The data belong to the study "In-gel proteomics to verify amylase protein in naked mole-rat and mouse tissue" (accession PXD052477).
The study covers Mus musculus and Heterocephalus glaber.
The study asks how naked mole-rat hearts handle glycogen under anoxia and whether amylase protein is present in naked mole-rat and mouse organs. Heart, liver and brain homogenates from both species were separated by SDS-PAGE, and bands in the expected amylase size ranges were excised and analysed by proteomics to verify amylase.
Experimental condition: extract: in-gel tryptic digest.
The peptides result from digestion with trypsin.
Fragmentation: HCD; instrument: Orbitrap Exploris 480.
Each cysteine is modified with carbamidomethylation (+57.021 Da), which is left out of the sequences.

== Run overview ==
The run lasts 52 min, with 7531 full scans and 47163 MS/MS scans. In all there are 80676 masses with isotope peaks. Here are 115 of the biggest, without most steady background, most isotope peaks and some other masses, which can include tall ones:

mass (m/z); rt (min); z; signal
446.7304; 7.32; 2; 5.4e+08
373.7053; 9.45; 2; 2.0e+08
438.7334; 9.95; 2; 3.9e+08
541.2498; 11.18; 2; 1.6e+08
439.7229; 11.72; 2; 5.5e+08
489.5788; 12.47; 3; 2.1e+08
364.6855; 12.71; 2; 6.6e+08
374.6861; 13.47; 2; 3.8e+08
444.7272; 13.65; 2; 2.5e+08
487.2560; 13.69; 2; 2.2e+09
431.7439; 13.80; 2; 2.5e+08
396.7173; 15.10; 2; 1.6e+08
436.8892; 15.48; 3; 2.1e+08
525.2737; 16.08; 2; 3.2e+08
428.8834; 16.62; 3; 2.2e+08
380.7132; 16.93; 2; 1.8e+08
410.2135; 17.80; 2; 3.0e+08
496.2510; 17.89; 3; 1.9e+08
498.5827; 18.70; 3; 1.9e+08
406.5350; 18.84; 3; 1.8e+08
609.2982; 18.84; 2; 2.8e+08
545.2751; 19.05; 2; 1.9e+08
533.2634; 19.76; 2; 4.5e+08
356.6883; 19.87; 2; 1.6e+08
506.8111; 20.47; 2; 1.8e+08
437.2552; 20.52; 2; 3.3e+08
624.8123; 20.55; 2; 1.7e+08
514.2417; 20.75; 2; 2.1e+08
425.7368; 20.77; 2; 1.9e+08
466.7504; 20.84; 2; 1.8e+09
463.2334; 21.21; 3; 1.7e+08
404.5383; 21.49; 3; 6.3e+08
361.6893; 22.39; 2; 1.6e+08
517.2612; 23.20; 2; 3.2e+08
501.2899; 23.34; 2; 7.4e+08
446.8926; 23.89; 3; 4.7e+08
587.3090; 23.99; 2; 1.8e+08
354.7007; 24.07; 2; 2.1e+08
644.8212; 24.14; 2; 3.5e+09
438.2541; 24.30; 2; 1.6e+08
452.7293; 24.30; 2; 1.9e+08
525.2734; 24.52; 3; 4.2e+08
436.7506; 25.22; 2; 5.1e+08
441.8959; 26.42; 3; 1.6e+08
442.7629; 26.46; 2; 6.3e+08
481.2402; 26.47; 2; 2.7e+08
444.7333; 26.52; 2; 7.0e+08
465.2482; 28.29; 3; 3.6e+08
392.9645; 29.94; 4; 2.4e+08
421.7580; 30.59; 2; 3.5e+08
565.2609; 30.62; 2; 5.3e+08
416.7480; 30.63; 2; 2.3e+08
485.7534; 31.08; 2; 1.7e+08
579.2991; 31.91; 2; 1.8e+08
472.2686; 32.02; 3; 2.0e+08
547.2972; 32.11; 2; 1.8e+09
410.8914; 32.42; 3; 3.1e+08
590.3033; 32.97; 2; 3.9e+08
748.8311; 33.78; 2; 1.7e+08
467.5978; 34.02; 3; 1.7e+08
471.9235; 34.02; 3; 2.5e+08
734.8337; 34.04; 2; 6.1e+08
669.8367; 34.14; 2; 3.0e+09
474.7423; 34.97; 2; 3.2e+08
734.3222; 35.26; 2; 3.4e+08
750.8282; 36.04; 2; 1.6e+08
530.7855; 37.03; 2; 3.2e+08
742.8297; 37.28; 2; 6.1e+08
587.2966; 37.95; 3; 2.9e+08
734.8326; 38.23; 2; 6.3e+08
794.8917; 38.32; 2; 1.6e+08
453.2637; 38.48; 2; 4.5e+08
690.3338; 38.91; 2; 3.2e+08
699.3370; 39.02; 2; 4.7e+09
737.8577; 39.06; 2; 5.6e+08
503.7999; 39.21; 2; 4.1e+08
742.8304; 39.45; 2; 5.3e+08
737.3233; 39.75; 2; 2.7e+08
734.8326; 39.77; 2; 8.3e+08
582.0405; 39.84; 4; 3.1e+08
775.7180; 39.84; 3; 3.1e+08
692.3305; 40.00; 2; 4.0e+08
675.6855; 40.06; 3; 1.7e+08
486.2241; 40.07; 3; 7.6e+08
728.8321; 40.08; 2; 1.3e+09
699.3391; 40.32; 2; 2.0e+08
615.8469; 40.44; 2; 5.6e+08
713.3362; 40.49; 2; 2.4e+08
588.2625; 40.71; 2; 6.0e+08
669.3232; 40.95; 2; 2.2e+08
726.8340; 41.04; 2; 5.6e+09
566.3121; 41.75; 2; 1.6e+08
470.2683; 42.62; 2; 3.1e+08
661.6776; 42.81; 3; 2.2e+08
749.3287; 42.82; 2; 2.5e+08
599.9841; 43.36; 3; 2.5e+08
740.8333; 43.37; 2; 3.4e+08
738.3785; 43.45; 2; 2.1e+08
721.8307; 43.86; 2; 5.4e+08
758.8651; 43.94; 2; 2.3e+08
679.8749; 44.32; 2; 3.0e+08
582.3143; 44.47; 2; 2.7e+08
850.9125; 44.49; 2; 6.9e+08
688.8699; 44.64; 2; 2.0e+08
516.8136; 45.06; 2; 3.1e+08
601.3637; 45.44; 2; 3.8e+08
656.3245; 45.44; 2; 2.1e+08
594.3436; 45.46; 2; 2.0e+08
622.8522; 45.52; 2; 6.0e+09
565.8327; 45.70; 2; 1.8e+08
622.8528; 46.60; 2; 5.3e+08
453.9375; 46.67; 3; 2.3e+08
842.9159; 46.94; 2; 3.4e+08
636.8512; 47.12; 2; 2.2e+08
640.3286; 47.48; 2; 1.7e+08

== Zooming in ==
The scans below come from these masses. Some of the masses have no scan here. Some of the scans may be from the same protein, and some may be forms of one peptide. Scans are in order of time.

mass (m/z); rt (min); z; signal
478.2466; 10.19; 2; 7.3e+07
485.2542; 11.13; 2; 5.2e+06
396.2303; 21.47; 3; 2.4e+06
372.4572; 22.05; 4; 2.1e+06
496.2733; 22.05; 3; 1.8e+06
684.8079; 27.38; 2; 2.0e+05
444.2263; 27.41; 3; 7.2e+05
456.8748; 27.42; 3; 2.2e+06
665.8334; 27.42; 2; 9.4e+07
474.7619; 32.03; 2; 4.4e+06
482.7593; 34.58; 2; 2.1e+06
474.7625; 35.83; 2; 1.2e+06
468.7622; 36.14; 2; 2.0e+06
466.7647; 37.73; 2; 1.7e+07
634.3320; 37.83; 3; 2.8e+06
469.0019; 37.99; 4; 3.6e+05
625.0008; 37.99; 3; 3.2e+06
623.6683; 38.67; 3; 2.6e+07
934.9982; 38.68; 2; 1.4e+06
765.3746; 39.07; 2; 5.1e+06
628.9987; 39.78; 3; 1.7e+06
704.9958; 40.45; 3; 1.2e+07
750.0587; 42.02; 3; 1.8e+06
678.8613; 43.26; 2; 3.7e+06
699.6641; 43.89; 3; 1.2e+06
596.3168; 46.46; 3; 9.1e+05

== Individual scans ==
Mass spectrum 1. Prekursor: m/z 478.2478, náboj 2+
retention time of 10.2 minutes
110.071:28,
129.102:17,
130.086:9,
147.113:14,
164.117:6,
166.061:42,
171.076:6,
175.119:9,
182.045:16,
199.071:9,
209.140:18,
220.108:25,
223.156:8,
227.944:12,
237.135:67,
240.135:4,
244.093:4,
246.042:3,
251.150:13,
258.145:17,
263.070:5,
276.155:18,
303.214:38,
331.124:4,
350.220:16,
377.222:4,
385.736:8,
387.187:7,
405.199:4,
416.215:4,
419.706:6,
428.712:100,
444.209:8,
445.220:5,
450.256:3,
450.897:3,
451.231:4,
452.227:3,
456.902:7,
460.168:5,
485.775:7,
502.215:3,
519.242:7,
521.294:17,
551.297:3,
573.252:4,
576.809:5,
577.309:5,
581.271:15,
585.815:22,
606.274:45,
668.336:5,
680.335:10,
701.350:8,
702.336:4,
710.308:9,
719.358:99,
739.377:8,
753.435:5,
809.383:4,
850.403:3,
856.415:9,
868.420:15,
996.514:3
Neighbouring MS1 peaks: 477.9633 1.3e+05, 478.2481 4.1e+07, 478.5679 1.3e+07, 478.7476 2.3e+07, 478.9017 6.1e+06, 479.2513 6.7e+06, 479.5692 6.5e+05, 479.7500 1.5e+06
Interpretation: VHLSNEEK
Certainty: 0.99
Other contenders: nothing close
Explained peaks: y1 (147.11), y2 (276.16), y3 (405.20), y4 (519.24), y5 (606.27), y6 (719.36), y7 (856.42), y7++ (428.71), b2 (237.14), b3 (350.22), b5 (551.30), b6 (680.34), b7 (809.38), y1-H2O (129.10), y1-NH3 (130.09), y2-H2O (258.15), y3-H2O (387.19), y4-NH3 (502.22), y6-H2O (701.35), y6-NH3 (702.34), y7-H2O++ (419.71), a2 (209.14), int(HL-CO) (223.16), int(NE) (244.09), int(HL) (251.15), int(SNE) (331.12), int(LSNE) (444.21), int(HLSN) (452.23), int(SNEE) (460.17), Imm-H (110.07)

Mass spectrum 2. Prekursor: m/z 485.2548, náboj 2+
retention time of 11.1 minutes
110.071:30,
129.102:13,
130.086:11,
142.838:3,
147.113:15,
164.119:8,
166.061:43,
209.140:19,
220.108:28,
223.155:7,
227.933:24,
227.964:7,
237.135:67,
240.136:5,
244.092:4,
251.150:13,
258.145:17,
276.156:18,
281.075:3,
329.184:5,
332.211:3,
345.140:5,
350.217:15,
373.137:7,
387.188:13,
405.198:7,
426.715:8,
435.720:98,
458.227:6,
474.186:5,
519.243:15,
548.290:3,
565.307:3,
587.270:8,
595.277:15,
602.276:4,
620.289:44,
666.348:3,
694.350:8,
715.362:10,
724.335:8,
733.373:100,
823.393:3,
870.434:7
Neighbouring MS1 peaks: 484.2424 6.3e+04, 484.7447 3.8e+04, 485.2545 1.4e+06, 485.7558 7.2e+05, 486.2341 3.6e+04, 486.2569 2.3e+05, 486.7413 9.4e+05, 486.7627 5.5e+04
Interpretation: VHLTNEEK
Certainty: 0.99
Other contenders: nothing close
Explained peaks: y1 (147.11), y2 (276.16), y3 (405.20), y4 (519.24), y5 (620.29), y6 (733.37), y7 (870.43), y7++ (435.72), b2 (237.14), b3 (350.22), b5 (565.31), b6 (694.35), b7 (823.39), y1-H2O (129.10), y1-NH3 (130.09), y2-H2O (258.15), y3-H2O (387.19), y5-H2O (602.28), y6-H2O (715.36), y7-H2O++ (426.72), b3-H2O (332.21), b5-NH3 (548.29), a2 (209.14), int(HL-CO) (223.16), int(NE) (244.09), int(HL) (251.15), int(LTN) (329.18), int(TNE) (345.14), int(NEE) (373.14), int(LTNE) (458.23), int(TNEE) (474.19), Imm-H (110.07)

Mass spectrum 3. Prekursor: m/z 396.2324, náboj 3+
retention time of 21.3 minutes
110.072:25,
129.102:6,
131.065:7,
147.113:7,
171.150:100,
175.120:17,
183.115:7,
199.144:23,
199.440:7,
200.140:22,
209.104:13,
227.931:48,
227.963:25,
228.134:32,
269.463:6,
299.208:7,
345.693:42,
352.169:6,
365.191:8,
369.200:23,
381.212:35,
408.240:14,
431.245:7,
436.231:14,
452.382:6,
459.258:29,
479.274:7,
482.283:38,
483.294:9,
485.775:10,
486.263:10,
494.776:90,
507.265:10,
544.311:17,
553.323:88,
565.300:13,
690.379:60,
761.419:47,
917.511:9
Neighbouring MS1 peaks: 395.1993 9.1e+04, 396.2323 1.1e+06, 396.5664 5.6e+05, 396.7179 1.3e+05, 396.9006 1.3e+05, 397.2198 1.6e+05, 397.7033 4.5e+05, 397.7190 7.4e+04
Interpretation: VVAGVAHALGHR
Certainty: 0.99
Other contenders: nothing close
Explained peaks: y1 (175.12), y3 (369.20), y4 (482.28), y5 (553.32), y6 (690.38), y6++ (345.69), y7 (761.42), y7++ (381.21), y9 (917.51), y9++ (459.26), y10++ (494.78), y11++ (544.31), b2 (199.14), y10-NH3++ (486.26), a2 (171.15), int(AH) (209.10), int(VAG) (228.13), int(GVAH) (365.19), Imm-H (110.07)

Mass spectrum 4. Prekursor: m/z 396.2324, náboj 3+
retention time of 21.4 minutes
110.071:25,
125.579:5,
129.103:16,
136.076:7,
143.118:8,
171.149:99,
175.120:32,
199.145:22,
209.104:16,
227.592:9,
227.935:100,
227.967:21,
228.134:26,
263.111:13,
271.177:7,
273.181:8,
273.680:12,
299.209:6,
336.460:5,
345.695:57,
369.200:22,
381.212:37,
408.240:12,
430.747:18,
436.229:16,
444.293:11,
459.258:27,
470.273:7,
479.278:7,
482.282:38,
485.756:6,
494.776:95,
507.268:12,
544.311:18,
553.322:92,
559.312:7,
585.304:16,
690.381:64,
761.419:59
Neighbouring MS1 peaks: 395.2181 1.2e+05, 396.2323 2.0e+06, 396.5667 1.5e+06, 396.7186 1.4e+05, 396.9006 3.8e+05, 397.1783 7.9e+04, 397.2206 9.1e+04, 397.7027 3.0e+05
The same precursor as scan 3 and at about the same time. Recurring here: scan 3's y5, y6, y6++, y7, y7++, y9++, y10++ and y11++.
Interpretation: VVAGVAHALGHR
Certainty: 0.99
Other contenders: nothing close
Explained peaks: y1 (175.12), y3 (369.20), y4 (482.28), y5 (553.32), y6 (690.38), y6++ (345.70), y7 (761.42), y7++ (381.21), y8++ (430.75), y9++ (459.26), y10++ (494.78), y11++ (544.31), b2 (199.15), a2 (171.15), int(AH) (209.10), int(VAG) (228.13), Imm-H (110.07)

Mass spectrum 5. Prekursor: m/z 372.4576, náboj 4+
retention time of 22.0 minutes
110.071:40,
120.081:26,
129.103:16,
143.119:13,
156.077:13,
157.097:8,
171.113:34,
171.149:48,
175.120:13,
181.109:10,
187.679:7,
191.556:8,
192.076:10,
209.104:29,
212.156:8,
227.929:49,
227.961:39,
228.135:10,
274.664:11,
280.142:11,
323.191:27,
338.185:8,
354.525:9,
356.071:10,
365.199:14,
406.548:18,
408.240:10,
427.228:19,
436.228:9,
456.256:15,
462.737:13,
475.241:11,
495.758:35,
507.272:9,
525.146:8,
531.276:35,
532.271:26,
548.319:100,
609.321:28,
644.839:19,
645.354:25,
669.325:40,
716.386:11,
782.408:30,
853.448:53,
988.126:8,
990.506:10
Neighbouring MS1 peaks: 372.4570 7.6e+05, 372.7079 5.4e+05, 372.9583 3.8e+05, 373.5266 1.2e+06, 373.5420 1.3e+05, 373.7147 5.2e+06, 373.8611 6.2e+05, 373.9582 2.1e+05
Compared with scan 3, this peptide measures about 300.13 Da heavier. Shifted by that mass: that scan's y1 to 475.24 (y3 here), y3 to 669.33 (y5 here), y4 to 782.41 (y6 here), y5 to 853.45 (y7 here), y6 to 990.51 (y8 here).
Interpretation: VVAGVAHALGHRYH
Certainty: 0.99
Other contenders: nothing close
Explained peaks: y1 (156.08), y3 (475.24), y5 (669.33), y6 (782.41), y7 (853.45), y7++ (427.23), y8 (990.51), y8++ (495.76), y9++ (531.28), y11++ (609.32), y11+++ (406.55), y12++ (644.84), a2 (171.15), int(GV-CO) (129.10), int(VA-CO) (143.12), int(GV) (157.10), int(VA) (171.11), int(AH-CO) (181.11), int(AH) (209.10), int(VAG) (228.14), int(AHA) (280.14), Imm-H (110.07)

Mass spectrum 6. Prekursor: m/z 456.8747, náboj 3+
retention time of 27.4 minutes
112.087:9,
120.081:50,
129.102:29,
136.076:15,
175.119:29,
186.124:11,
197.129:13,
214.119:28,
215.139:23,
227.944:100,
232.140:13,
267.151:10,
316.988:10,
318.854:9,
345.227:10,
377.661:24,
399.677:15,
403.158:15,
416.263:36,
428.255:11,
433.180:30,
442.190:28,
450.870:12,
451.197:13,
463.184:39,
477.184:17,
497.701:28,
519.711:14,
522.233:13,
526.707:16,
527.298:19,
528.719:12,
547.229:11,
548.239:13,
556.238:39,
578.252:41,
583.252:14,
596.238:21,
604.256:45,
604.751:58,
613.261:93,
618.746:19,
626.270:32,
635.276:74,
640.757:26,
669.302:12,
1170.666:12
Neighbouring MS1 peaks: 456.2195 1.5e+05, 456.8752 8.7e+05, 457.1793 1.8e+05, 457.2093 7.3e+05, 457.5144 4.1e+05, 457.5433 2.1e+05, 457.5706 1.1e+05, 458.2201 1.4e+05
Interpretation: VNVEETGGEALGR and a calcium ion in place of two protons (+37.947 Da), position not fixed by the fragments
Certainty: 0.90
Other contenders: nothing close
Explained peaks: y1 (175.12), y2 (232.14), y3 (345.23), y4 (416.26), y5 (583.25), y8++ (399.68), y10++ (528.72), y11++ (578.25), y12++ (635.28), b2 (214.12), y10-H2O++ (519.71), y12-H2O++ (626.27), a2 (186.12), precursor-H2O+++ (450.87), precursor-NH3+++ (451.20), Imm-R-NH3 (112.09)

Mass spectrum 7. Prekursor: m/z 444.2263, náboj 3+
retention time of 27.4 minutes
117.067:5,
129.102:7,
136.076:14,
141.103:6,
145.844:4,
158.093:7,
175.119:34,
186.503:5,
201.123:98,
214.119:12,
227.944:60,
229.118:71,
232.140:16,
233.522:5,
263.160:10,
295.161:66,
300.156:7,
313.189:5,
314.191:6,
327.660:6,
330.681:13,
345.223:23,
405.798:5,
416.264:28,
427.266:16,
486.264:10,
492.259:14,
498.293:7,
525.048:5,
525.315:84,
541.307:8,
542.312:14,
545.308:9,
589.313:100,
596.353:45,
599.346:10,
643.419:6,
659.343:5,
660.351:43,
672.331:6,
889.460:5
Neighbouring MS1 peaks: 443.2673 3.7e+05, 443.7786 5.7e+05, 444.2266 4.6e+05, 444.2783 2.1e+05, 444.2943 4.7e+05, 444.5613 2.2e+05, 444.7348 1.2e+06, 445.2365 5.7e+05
Against scan 6, this peptide measures about 37.95 Da lighter. Recurring here: scan 6's b2, y1, y2, y3 and y4. Shifted by that mass: that scan's y5 to 545.31.
Interpretation: VNVEETGGEALGR
Certainty: 0.99
Other contenders: nothing close
Explained peaks: y1 (175.12), y2 (232.14), y3 (345.22), y4 (416.26), y5 (545.31), y7 (659.34), b2 (214.12), b3 (313.19), b6 (672.33), y1-NH3 (158.09)

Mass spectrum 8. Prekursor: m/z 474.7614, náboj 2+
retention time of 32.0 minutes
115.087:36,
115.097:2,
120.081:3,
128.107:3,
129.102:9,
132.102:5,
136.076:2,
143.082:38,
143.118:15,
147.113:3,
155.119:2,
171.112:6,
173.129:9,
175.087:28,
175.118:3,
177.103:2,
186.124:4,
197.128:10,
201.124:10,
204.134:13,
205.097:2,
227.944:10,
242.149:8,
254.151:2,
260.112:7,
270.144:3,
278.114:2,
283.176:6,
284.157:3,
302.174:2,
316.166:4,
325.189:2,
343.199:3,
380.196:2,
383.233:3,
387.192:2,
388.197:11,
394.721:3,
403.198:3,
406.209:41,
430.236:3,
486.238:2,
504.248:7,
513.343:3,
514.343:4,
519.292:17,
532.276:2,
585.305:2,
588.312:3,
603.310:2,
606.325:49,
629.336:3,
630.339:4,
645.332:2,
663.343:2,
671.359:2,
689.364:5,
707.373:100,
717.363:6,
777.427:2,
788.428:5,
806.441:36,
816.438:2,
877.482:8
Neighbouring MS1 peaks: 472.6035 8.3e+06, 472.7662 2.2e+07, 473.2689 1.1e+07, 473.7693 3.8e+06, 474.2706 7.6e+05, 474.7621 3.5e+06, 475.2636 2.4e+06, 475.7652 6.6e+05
Interpretation: AAVTSLW(+15.99)GK
Certainty: 0.90
Other contenders: nothing close
Explained peaks: y1 (147.11), y2 (204.13), y3 (406.21), y4 (519.29), y5 (606.33), y6 (707.37), y7 (806.44), y8 (877.48), b2 (143.08), b3 (242.15), b4 (343.20), y1-H2O (129.10), y2-H2O (186.12), y3-H2O (388.20), y5-H2O (588.31), y6-H2O (689.36), y7-H2O (788.43), y7-H2O++ (394.72), b4-H2O (325.19), a2 (115.09), int(AV-CO) (143.12), int(AV) (171.11), int(VT-CO) (173.13), int(VT) (201.12), int(TSL) (302.17), int(LW(+15.99)) (316.17), int(SLW(+15.99)) (403.20), int(TSLW(+15.99)) (504.25)

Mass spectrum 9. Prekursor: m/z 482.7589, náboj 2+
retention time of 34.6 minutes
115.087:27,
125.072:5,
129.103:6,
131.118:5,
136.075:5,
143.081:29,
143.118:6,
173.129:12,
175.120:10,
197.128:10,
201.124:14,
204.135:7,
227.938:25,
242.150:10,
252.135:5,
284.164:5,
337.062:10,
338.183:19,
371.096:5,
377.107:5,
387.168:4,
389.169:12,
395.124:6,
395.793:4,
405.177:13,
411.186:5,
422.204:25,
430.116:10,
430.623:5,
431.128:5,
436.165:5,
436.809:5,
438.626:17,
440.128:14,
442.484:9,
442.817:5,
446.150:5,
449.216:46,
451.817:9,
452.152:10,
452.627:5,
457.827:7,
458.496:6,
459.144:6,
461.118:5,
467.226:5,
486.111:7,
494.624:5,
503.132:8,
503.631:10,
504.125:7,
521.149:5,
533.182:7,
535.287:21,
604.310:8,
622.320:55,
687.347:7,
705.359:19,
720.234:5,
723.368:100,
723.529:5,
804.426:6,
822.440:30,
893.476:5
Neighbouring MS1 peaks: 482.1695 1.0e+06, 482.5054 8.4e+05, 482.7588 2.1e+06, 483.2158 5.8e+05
Compared with scan 8, the neutral mass is about 16.00 Da heavier. Recurring here: that scan's b2, b3 and y2. Moved by the same mass: that scan's y3 to 422.20, y4 to 535.29, y5 to 622.32, y6 to 723.37, y7 to 822.44.
Interpretation: AAVTSLW(+31.99)GK
Certainty: 0.90
Other contenders: nothing close
Explained peaks: y2 (204.14), y3 (422.20), y4 (535.29), y5 (622.32), y6 (723.37), y7 (822.44), y8 (893.48), b2 (143.08), b3 (242.15), y1-H2O (129.10), y3-NH3 (405.18), y5-H2O (604.31), y6-H2O (705.36), y7-H2O (804.43), b2-H2O (125.07), a2 (115.09), int(VT-CO) (173.13), int(VT) (201.12)

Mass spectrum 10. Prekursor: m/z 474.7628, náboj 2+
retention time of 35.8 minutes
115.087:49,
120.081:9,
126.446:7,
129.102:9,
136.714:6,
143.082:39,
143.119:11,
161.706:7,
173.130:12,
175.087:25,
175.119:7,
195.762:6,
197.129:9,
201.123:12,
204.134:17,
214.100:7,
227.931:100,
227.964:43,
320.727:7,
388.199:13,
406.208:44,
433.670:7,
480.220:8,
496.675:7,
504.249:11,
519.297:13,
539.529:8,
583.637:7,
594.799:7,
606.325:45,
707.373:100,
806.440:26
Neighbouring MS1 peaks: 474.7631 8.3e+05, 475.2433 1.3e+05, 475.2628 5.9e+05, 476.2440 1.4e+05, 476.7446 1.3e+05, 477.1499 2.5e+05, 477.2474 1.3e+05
Same precursor as scan 8, but 4 min later. The peaks in common include scan 8's b2, y2, y3, y4, y5, y6 and y7.
Interpretation: AAVTSLW(+15.99)GK
Certainty: 0.90
Other contenders: nothing close
Explained peaks: y2 (204.13), y3 (406.21), y4 (519.30), y5 (606.33), y6 (707.37), y7 (806.44), b2 (143.08), y1-H2O (129.10), y3-H2O (388.20), a2 (115.09), int(VT-CO) (173.13), int(VT) (201.12), int(TSLW(+15.99)) (504.25)

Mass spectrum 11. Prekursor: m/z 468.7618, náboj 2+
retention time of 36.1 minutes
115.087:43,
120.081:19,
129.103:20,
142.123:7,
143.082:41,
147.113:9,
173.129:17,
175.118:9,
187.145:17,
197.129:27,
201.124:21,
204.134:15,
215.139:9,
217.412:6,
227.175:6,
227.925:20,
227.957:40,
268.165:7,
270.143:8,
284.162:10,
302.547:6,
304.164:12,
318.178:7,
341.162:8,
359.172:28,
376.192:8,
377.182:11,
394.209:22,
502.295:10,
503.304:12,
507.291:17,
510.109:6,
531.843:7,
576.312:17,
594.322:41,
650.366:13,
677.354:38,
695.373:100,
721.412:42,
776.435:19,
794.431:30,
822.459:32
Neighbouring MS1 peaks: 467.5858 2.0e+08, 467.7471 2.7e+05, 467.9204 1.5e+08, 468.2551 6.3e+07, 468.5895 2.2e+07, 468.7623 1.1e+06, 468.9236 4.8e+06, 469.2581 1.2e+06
Against scan 8, this peptide measures about 12.00 Da lighter. Shared peaks include that scan's b2, y1 and y2. Shifted by that mass: that scan's y3 to 394.21, y4 to 507.29, y5 to 594.32, y6 to 695.37, y7 to 794.43.
Interpretation: AAVTSLW(+3.99)GK
Certainty: 0.90
Other contenders: nothing close
Explained peaks: y1 (147.11), y2 (204.13), y3 (394.21), y4 (507.29), y5 (594.32), y6 (695.37), y7 (794.43), b2 (143.08), y1-H2O (129.10), y3-NH3 (377.18), y5-H2O (576.31), y6-H2O (677.35), y7-H2O (776.44), a2 (115.09), int(VT-CO) (173.13), int(VT) (201.12), int(LW(+3.99)) (304.16)

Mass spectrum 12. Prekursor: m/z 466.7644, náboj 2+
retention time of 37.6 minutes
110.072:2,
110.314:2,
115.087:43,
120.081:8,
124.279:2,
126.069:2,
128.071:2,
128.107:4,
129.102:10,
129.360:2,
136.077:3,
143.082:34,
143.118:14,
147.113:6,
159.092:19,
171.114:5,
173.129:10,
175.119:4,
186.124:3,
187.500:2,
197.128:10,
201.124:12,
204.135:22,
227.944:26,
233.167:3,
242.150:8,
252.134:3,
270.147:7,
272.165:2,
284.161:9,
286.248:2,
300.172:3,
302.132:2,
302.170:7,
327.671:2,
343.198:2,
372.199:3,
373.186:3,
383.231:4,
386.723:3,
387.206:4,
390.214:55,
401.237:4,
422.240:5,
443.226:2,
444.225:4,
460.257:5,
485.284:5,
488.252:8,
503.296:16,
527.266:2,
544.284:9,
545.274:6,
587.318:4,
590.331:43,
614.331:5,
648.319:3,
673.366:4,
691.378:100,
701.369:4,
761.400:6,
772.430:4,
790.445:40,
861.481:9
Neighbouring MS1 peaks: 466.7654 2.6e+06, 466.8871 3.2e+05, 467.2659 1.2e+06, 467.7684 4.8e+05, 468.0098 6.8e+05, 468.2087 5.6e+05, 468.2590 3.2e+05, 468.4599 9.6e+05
Against scan 11, this peptide measures about 3.99 Da lighter. The peaks in common include that scan's b2, y1 and y2. Moved by the same mass: that scan's y3 to 390.21, y4 to 503.30, y5 to 590.33, y6 to 691.38, y7 to 790.45.
Interpretation: AAVTSLWGK
Certainty: 0.99
Other contenders: nothing close
Explained peaks: y1 (147.11), y2 (204.14), y3 (390.21), y4 (503.30), y5 (590.33), y6 (691.38), y7 (790.45), y8 (861.48), b2 (143.08), b3 (242.15), b4 (343.20), y1-H2O (129.10), y2-H2O (186.12), y3-NH3 (373.19), y4-H2O (485.28), y6-H2O (673.37), y7-H2O (772.43), y7-H2O++ (386.72), y8-H2O++ (422.24), a2 (115.09), int(AV-CO) (143.12), int(AV) (171.11), int(VT-CO) (173.13), int(VT) (201.12), int(TSL-H2O) (284.16), int(LW) (300.17), int(TSL) (302.17), int(SLW) (387.21), int(VTSL) (401.24), int(SLWG) (444.23), int(TSLW) (488.25), Imm-W (159.09)

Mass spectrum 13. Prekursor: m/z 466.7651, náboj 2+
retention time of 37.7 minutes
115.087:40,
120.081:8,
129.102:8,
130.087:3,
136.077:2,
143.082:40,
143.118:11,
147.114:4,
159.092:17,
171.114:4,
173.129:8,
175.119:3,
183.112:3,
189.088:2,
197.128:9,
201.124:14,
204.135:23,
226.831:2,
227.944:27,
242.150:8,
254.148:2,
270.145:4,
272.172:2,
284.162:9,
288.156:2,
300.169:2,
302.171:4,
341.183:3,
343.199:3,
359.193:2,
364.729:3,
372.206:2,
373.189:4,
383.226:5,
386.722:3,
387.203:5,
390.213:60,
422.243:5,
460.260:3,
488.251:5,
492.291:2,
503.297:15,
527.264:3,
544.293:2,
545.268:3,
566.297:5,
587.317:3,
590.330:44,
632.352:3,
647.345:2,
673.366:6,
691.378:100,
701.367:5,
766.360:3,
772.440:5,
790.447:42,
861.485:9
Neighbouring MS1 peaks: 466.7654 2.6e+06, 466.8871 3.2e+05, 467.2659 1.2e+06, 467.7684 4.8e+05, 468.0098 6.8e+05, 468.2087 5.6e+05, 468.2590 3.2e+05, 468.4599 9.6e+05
The same precursor as scan 12 and at about the same time. The peaks in common include that scan's y1, y2, y3, y4, y5, y6, y7 and y8.
Interpretation: AAVTSLWGK
Certainty: 0.99
Other contenders: nothing close
Explained peaks: y1 (147.11), y2 (204.14), y3 (390.21), y4 (503.30), y5 (590.33), y6 (691.38), y7 (790.45), y8 (861.49), b2 (143.08), b3 (242.15), b4 (343.20), y1-H2O (129.10), y1-NH3 (130.09), y3-H2O (372.21), y3-NH3 (373.19), y6-H2O (673.37), y7-H2O (772.44), y7-H2O++ (386.72), y8-H2O++ (422.24), a2 (115.09), int(AV-CO) (143.12), int(AV) (171.11), int(VT-CO) (173.13), int(VT-H2O) (183.11), int(TS) (189.09), int(VT) (201.12), int(VTS-H2O) (270.15), int(TSL-H2O) (284.16), int(VTS) (288.16), int(LW) (300.17), int(TSL) (302.17), int(AVTS) (359.19), int(SLW) (387.20), int(TSLW) (488.25), Imm-W (159.09)

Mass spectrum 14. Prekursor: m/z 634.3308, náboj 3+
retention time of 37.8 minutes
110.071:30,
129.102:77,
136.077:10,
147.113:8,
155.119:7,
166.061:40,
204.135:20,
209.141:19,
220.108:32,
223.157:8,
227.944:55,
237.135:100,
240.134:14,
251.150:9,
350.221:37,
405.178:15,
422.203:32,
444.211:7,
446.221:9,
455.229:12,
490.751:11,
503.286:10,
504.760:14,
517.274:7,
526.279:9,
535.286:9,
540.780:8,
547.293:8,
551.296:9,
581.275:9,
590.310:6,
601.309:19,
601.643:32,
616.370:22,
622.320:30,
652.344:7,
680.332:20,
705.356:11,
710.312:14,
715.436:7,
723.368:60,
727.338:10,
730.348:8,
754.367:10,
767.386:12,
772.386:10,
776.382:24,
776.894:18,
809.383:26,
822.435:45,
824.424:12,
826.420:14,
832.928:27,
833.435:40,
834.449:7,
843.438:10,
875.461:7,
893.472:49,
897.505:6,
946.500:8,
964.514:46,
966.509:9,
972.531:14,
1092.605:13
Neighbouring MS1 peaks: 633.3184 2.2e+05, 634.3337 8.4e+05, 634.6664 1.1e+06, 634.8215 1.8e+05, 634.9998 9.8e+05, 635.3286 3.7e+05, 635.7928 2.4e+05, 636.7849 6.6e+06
Against scan 9, the neutral mass is about 936.47 Da heavier. Recurring here: scan 9's y2, y3, y4, y5, y6, y7 and y8.
Interpretation: VHLSNEEKAAVTSLW(+31.99)GK
Certainty: 0.90
Other contenders: nothing close
Explained peaks: y1 (147.11), y2 (204.14), y3 (422.20), y4 (535.29), y5 (622.32), y6 (723.37), y7 (822.44), y8 (893.47), y9 (964.51), y10 (1092.61), y14++ (776.38), y15++ (832.93), y16+++ (601.31), b2 (237.14), b3 (350.22), b5 (551.30), b6 (680.33), b7 (809.38), b9++ (504.76), y1-H2O (129.10), y3-NH3 (405.18), y4-H2O (517.27), y6-H2O (705.36), y8-H2O (875.46), y9-H2O (946.50), y14-H2O++ (767.39), y15-NH3++ (824.42), a2 (209.14), a6 (652.34), int(HL-CO) (223.16), int(HL) (251.15), int(LSNE) (444.21), Imm-H (110.07), y16+++ isotope (601.64), y15++ isotope (833.44)

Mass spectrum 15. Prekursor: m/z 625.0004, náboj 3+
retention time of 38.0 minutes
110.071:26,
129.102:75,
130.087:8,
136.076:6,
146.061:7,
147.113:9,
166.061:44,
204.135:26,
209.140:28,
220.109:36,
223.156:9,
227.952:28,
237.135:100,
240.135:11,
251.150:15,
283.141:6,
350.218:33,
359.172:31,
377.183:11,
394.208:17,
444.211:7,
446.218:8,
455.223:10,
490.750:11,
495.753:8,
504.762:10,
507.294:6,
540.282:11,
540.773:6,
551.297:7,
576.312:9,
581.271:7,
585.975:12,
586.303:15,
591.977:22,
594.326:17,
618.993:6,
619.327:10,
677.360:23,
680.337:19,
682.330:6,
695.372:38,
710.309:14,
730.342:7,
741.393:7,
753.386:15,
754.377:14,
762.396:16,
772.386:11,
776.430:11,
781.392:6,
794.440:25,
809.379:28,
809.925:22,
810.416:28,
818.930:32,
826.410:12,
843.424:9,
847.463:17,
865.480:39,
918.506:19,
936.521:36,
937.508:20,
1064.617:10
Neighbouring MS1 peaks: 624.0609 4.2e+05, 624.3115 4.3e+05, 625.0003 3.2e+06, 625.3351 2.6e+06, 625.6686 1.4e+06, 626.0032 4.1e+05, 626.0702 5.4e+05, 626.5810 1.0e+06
Against scan 11, this peptide measures about 936.47 Da heavier. The peaks in common include that scan's y1, y2, y3, y4, y5, y6 and y7.
Interpretation: VHLSNEEKAAVTSLW(+3.99)GK
Certainty: 0.90
Other contenders: nothing close
Explained peaks: y1 (147.11), y2 (204.14), y3 (394.21), y4 (507.29), y5 (594.33), y6 (695.37), y7 (794.44), y8 (865.48), y9 (936.52), y10 (1064.62), y14++ (762.40), y15++ (818.93), y16+++ (591.98), b2 (237.14), b3 (350.22), b5 (551.30), b6 (680.34), b7 (809.38), b9++ (504.76), b10++ (540.28), y1-H2O (129.10), y1-NH3 (130.09), y3-NH3 (377.18), y5-H2O (576.31), y6-H2O (677.36), y7-H2O (776.43), y8-H2O (847.46), y9-H2O (918.51), y14-H2O++ (753.39), y15-H2O++ (809.93), y15-NH3++ (810.42), b9-H2O++ (495.75), a2 (209.14), a7 (781.39), precursor-H2O+++ (618.99), precursor-NH3+++ (619.33), int(HL-CO) (223.16), int(HL) (251.15), int(LSNE) (444.21), Imm-H (110.07)

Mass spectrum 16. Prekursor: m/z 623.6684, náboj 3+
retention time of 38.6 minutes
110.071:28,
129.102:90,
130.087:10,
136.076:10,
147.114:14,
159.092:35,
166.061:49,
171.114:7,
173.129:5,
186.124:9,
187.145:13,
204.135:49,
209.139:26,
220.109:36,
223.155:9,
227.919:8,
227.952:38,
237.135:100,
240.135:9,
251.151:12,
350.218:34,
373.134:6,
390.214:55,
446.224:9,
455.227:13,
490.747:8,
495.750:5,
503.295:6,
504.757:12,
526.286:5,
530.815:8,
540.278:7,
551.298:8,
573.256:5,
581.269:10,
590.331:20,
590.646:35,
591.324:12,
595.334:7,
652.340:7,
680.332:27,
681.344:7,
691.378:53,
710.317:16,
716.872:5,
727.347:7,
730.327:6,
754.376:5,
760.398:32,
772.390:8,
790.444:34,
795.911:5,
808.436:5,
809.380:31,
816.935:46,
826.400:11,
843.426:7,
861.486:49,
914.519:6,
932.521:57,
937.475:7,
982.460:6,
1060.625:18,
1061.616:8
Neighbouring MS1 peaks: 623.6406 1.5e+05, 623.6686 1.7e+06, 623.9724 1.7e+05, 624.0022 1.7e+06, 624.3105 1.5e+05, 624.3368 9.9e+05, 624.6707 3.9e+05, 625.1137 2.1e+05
Relative to scan 15, this peptide measures about 4.00 Da lighter. Recurring here: scan 15's b3, b5, b6, b7, b9++, b10++, y1 and y2. Moved by the same mass: that scan's y3 to 390.21, y4 to 503.30, y5 to 590.33, y6 to 691.38, y7 to 790.44.
Interpretation: VHLSNEEKAAVTSLWGK
Certainty: 0.99
Other contenders: nothing close
Explained peaks: y1 (147.11), y2 (204.14), y3 (390.21), y4 (503.30), y5 (590.33), y6 (691.38), y7 (790.44), y8 (861.49), y9 (932.52), y10 (1060.63), y10++ (530.82), y11++ (595.33), y13++ (716.87), y14++ (760.40), y15++ (816.94), y16+++ (590.65), b2 (237.14), b3 (350.22), b5 (551.30), b6 (680.33), b7 (809.38), b8 (937.48), b9++ (504.76), b10++ (540.28), y1-H2O (129.10), y1-NH3 (130.09), y2-H2O (186.12), y9-H2O (914.52), b9-H2O++ (495.75), a2 (209.14), a6 (652.34), int(AV) (171.11), int(HL-CO) (223.16), int(HL) (251.15), int(NEE) (373.13), Imm-H (110.07), Imm-W (159.09)

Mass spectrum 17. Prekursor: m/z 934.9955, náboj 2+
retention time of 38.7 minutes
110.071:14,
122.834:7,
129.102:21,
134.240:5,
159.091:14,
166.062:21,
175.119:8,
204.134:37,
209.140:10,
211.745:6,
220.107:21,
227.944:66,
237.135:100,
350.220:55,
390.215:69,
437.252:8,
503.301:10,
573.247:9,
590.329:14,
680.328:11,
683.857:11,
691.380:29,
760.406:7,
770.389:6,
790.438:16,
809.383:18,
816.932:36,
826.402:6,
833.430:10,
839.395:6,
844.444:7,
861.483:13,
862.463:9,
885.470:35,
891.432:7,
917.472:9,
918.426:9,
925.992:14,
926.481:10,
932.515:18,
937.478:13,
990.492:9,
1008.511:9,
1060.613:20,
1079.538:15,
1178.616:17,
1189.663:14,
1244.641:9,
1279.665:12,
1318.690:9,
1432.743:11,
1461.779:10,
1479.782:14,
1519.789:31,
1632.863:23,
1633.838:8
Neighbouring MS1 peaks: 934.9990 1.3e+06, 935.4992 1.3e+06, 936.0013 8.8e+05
The same neutral mass as scan 16, at another charge and at about the same time. Shared peaks include scan 16's y5, y6, y7, y8, y9, y10, y14++ and y15++.
Interpretation: VHLSNEEKAAVTSLWGK
Certainty: 0.99
Other contenders: nothing close
Explained peaks: y2 (204.13), y3 (390.22), y4 (503.30), y5 (590.33), y6 (691.38), y7 (790.44), y8 (861.48), y9 (932.52), y10 (1060.61), y11 (1189.66), y12 (1318.69), y13 (1432.74), y14 (1519.79), y14++ (760.41), y15 (1632.86), y15++ (816.93), y16++ (885.47), b2 (237.14), b3 (350.22), b4 (437.25), b6 (680.33), b7 (809.38), b8 (937.48), b9 (1008.51), b10 (1079.54), b11 (1178.62), b12 (1279.67), b13++ (683.86), b14 (1479.78), b15++ (833.43), y1-H2O (129.10), y8-NH3 (844.44), b9-H2O (990.49), b14-H2O (1461.78), a2 (209.14), precursor-H2O++ (925.99), precursor-NH3++ (926.48), Imm-H (110.07), Imm-W (159.09)

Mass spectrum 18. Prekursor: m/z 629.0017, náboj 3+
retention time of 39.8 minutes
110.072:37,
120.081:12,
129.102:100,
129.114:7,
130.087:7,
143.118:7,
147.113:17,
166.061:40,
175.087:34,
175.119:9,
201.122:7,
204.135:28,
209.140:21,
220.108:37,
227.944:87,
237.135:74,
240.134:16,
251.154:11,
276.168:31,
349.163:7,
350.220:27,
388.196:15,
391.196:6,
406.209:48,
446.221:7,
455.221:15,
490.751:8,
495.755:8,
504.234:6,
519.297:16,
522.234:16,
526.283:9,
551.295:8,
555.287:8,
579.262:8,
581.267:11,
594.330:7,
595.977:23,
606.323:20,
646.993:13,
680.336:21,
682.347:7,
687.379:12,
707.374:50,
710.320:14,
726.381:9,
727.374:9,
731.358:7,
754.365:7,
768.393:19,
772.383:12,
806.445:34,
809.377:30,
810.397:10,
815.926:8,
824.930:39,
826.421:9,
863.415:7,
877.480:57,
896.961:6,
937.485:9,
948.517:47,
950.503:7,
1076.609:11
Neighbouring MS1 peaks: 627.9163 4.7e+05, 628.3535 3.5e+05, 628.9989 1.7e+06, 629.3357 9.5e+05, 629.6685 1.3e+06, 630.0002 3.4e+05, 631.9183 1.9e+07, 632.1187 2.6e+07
Against scan 16, this peptide measures about 16.00 Da heavier. The peaks in common include that scan's b2, b3, b5, b6, b7, b8, y1 and y2. Shifted by that mass: scan 16's y3 to 406.21, y4 to 519.30, y5 to 606.32, y6 to 707.37, y7 to 806.45.
Interpretation: VHLSNEEKAAVTSLW(+15.99)GK
Certainty: 0.90
Other contenders: nothing close
Explained peaks: y1 (147.11), y2 (204.14), y3 (406.21), y4 (519.30), y5 (606.32), y6 (707.37), y7 (806.45), y8 (877.48), y9 (948.52), y10 (1076.61), y14++ (768.39), y15++ (824.93), y16+++ (595.98), b2 (237.14), b3 (350.22), b5 (551.30), b6 (680.34), b7 (809.38), b8 (937.49), y1-H2O (129.10), y1-NH3 (130.09), y3-H2O (388.20), y11-H2O++ (594.33), y15-H2O++ (815.93), b9-H2O++ (495.76), a2 (209.14), int(LS) (201.12), Imm-H (110.07)

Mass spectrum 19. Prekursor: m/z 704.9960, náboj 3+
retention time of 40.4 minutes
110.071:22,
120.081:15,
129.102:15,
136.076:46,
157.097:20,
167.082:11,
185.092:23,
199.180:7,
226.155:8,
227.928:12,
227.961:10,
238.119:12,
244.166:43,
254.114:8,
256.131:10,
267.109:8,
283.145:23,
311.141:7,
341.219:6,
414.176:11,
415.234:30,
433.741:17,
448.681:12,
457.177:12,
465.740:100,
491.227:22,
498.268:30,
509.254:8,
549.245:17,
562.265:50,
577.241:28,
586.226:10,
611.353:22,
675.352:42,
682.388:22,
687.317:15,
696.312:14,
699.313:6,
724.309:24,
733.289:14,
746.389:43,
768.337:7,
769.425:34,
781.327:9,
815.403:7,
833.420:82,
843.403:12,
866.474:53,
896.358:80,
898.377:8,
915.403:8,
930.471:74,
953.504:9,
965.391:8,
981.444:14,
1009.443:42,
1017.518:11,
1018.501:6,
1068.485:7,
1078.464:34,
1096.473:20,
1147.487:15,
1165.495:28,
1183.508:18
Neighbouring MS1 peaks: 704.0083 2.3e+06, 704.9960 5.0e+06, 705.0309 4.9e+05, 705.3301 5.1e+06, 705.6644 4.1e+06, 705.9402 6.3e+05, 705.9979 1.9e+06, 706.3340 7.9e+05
Interpretation: YFEHFGDLSSPSAIM(+15.99)GNPK
Certainty: 0.99
Other contenders: nothing close
Explained peaks: y2 (244.17), y4 (415.23), y5 (562.27), y6 (675.35), y7 (746.39), y8 (833.42), y9 (930.47), y9++ (465.74), y10++ (509.25), b2 (311.14), b4 (577.24), b5 (724.31), b6 (781.33), b7 (896.36), b7++ (448.68), b8 (1009.44), b9 (1096.47), b10 (1183.51), y1-H2O (129.10), y2-H2O (226.16), y5-CH4SO (498.27), y6-CH4SO (611.35), y7-CH4SO (682.39), y8-CH4SO (769.43), y8-H2O (815.40), y9-CH4SO (866.47), y9-CH4SO++ (433.74), y10-CH4SO (953.50), b9-H2O (1078.46), b10-H2O (1165.50), a2 (283.15), a4 (549.25), a5 (696.31), a8 (981.44), a9 (1068.49), precursor-NH3+++ (699.31), int(SP-CO) (157.10), int(SP-H2O) (167.08), int(SP) (185.09), int(PSA-H2O) (238.12), int(PSA) (256.13), int(EH) (267.11), int(FEH) (414.18), Imm-H (110.07), Imm-F (120.08), Imm-Y (136.08)

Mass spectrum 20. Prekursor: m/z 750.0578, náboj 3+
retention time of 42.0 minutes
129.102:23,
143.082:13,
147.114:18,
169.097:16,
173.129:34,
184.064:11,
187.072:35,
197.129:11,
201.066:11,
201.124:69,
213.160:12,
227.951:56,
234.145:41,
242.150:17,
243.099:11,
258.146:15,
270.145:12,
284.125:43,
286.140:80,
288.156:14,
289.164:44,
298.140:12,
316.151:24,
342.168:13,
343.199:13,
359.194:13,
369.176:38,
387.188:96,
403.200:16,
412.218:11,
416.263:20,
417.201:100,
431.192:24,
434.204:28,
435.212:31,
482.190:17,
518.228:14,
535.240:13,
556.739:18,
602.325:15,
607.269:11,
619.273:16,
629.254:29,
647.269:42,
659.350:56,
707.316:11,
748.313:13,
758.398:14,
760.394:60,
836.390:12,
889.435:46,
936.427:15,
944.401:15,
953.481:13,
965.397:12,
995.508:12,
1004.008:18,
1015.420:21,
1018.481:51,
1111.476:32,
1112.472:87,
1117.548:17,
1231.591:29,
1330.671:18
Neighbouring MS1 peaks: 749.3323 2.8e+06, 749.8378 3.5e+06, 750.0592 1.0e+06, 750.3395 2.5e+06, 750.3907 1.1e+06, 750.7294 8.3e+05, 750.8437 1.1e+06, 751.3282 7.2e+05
Against scan 13, this peptide measures about 1315.64 Da heavier. Recurring here: that scan's b2, b3 and b4.
Interpretation: AAVTSLW(+3.99)GKVNVEETGGEALGR
Certainty: 0.85
Other contenders: nothing close
Explained peaks: y4 (416.26), y6 (602.33), y7 (659.35), y8 (760.39), y9 (889.44), y10 (1018.48), y11 (1117.55), y12 (1231.59), y13 (1330.67), y15++ (758.40), y18++ (953.48), y19++ (1004.01), b2 (143.08), b3 (242.15), b4 (343.20), y19-NH3++ (995.51), b5-H2O (412.22), int(VTS-H2O) (270.15), int(VTS) (288.16), int(AVTS) (359.19)

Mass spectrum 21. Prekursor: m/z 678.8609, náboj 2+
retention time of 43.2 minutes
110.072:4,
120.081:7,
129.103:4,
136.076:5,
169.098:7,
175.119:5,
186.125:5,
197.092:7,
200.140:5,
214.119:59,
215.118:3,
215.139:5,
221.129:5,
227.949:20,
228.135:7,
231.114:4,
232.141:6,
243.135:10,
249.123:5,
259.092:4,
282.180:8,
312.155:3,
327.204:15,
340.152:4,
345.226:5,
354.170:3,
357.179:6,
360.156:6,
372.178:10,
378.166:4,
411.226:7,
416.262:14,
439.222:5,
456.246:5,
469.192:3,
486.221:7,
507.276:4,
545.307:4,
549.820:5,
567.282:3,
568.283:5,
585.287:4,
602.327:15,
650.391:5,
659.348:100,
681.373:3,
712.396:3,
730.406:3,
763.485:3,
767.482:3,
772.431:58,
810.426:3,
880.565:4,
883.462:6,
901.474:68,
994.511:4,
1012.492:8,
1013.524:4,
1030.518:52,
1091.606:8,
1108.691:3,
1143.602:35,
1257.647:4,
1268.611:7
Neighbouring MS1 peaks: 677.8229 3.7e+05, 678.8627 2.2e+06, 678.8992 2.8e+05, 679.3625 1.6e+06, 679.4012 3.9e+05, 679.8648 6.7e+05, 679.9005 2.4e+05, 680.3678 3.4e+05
Interpretation: VNLEELGGEALGR
Certainty: 0.99
Other contenders: nothing close
Explained peaks: y1 (175.12), y2 (232.14), y3 (345.23), y4 (416.26), y5 (545.31), y6 (602.33), y7 (659.35), y8 (772.43), y9 (901.47), y10 (1030.52), y11 (1143.60), y12 (1257.65), b2 (214.12), b3 (327.20), b4 (456.25), b5 (585.29), b10 (1012.49), y9-H2O (883.46), b2-NH3 (197.09), b4-NH3 (439.22), b5-H2O (567.28), a2 (186.13), int(NL-CO) (200.14), int(LE-CO) (215.14), int(NL) (228.14), int(LE) (243.14), int(EE) (259.09), int(LEE-H2O) (354.17), int(NLE) (357.18), int(LEE) (372.18), int(NLEE) (486.22)

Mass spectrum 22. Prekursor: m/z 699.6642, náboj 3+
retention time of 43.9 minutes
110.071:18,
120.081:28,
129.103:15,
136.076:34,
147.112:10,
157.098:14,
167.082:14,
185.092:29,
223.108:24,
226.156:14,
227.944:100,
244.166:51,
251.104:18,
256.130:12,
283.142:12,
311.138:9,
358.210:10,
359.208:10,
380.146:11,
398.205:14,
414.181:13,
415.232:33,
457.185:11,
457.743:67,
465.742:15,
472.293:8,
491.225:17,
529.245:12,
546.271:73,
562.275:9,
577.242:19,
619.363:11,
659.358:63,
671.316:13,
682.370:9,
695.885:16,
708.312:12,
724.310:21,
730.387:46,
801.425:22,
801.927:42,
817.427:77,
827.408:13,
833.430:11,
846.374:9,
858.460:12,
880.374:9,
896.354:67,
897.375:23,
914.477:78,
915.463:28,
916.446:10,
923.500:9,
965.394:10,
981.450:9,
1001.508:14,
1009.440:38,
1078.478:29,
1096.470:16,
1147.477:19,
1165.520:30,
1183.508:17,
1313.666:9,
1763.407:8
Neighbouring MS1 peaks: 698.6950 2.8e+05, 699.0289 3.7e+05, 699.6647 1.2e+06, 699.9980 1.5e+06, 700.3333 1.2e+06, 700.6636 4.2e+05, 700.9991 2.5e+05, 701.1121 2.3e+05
Compared with scan 19, the neutral mass is about 16.00 Da lighter. Shared peaks include scan 19's b4, b5, b7, b8, b9, b10, y2 and y4. Shifted by that mass: scan 19's y5 to 546.27, y6 to 659.36, y7 to 730.39, y8 to 817.43, y9 to 914.48.
Interpretation: YFEHFGDLSSPSAIMGNPK
Certainty: 0.99
Other contenders: nothing close
Explained peaks: y1 (147.11), y2 (244.17), y3 (358.21), y4 (415.23), y5 (546.27), y6 (659.36), y7 (730.39), y8 (817.43), y9 (914.48), y9++ (457.74), y10 (1001.51), b2 (311.14), b4 (577.24), b5 (724.31), b7 (896.35), b8 (1009.44), b9 (1096.47), b10 (1183.51), y1-H2O (129.10), y2-H2O (226.16), y4-NH3 (398.21), y5-NH3 (529.25), b9-H2O (1078.48), a2 (283.14), a8 (981.45), int(SP-CO) (157.10), int(SP-H2O) (167.08), int(SP) (185.09), int(PSA) (256.13), int(FEH) (414.18), int(HFGD) (457.19), Imm-H (110.07), Imm-F (120.08), Imm-Y (136.08)

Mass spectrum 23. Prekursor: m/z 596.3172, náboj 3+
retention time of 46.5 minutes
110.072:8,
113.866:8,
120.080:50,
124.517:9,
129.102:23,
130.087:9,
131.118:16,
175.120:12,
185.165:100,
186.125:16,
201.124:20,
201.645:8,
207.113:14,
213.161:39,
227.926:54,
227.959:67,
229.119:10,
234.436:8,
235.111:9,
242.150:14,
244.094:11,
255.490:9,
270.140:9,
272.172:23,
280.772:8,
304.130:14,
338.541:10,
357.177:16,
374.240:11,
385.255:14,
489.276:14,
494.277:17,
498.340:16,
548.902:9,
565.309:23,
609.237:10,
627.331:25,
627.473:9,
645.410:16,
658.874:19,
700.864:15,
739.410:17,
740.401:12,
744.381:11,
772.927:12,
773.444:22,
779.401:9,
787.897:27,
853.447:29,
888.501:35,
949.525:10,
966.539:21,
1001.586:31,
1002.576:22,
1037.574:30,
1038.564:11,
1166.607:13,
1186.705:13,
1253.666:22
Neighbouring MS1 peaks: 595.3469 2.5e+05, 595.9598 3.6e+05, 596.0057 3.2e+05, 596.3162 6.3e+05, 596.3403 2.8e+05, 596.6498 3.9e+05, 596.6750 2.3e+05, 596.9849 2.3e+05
Interpretation: VLSSFSEALNHLDNLK
Certainty: 0.99
Other contenders: nothing close
Explained peaks: y3 (374.24), y4 (489.28), y6 (739.41), y7 (853.45), y8 (966.54), y9 (1037.57), y10 (1166.61), y11 (1253.67), y11++ (627.33), y12++ (700.86), y13++ (744.38), y14++ (787.90), b2 (213.16), y1-H2O (129.10), y1-NH3 (130.09), y8-NH3 (949.53), a2 (185.17), Imm-H (110.07), Imm-F (120.08)
Looks chimeric with: LQDIEGKIDQFIIPR (3+, m/z 595.67): y1 (175.12), b2 (242.15), y2 (272.17), b3 (357.18), y3 (385.26), y4 (498.34), y5 (645.41), y7 (888.50), y8 (1001.59), y10 (1186.71)

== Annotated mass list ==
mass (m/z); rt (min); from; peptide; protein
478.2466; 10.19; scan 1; VHLSNEEK; Hemoglobin subunit beta (A0A0A7HRP5) (or a close relative)
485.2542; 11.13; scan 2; VHLTNEEK; a variant or close relative of Hemoglobin subunit beta (A0A0A7HRP5)
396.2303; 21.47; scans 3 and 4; VVAGVAHALGHR; a variant or close relative of Hemoglobin subunit beta (A0A0A7HRP5)
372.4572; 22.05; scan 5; VVAGVAHALGHRYH; a variant or close relative of Hemoglobin subunit beta (A0A0A7HRP5)
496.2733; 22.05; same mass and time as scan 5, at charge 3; VVAGVAHALGHRYH; a variant or close relative of Hemoglobin subunit beta (A0A0A7HRP5)
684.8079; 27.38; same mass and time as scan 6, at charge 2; VNVEETGGEALGR + a calcium ion in place of two protons (+37.947 Da) (site open); Hemoglobin subunit beta (A0A0A7HRP5) (or a close relative)
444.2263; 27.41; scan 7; VNVEETGGEALGR; Hemoglobin subunit beta (A0A0A7HRP5) (or a close relative)
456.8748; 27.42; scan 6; VNVEETGGEALGR + a calcium ion in place of two protons (+37.947 Da) (site open); Hemoglobin subunit beta (A0A0A7HRP5) (or a close relative)
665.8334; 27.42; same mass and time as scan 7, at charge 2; VNVEETGGEALGR; Hemoglobin subunit beta (A0A0A7HRP5) (or a close relative)
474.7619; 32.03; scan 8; AAVTSLW(+15.99)GK; Hemoglobin subunit beta (A0A0A7HRP5) (or a close relative)
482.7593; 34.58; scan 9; AAVTSLW(+31.99)GK; Hemoglobin subunit beta (A0A0A7HRP5) (or a close relative)
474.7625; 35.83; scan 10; AAVTSLW(+15.99)GK; Hemoglobin subunit beta (A0A0A7HRP5) (or a close relative)
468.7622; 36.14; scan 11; AAVTSLW(+3.99)GK; Hemoglobin subunit beta (A0A0A7HRP5) (or a close relative)
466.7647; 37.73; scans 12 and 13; AAVTSLWGK; Hemoglobin subunit beta (A0A0A7HRP5) (or a close relative)
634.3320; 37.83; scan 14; VHLSNEEKAAVTSLW(+31.99)GK; Hemoglobin subunit beta (A0A0A7HRP5) (or a close relative)
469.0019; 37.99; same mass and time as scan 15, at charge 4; VHLSNEEKAAVTSLW(+3.99)GK; Hemoglobin subunit beta (A0A0A7HRP5) (or a close relative)
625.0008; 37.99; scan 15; VHLSNEEKAAVTSLW(+3.99)GK; Hemoglobin subunit beta (A0A0A7HRP5) (or a close relative)
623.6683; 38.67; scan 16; VHLSNEEKAAVTSLWGK; Hemoglobin subunit beta (A0A0A7HRP5) (or a close relative)
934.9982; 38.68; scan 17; VHLSNEEKAAVTSLWGK; Hemoglobin subunit beta (A0A0A7HRP5) (or a close relative)
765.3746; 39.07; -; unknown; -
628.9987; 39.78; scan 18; VHLSNEEKAAVTSLW(+15.99)GK; Hemoglobin subunit beta (A0A0A7HRP5) (or a close relative)
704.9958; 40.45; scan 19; YFEHFGDLSSPSAIM(+15.99)GNPK; a variant or close relative of Hemoglobin subunit beta (A0A0A7HRP5)
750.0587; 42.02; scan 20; AAVTSLW(+3.99)GKVNVEETGGEALGR; Hemoglobin subunit beta (A0A0A7HRP5) (or a close relative)
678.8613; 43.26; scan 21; VNLEELGGEALGR; a variant or close relative of Hemoglobin subunit beta (A0A0A7HRP5)
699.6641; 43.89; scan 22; YFEHFGDLSSPSAIMGNPK; a variant or close relative of Hemoglobin subunit beta (A0A0A7HRP5)
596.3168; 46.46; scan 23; VLSSFSEALNHLDNLK; a variant or close relative of Hemoglobin subunit beta (A0A0A7HRP5)

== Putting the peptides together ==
- Scans 1, 2, 3, 4, 5, 6, 7, 8, 9, 10, 11, 12, 13, 14, 15, 16, 17, 18, 19, 20, 21, 22 and 23: 11 peptides of Hemoglobin subunit beta (LOC101696428, A0A0A7HRP5, Heterocephalus glaber) or of its close relatives.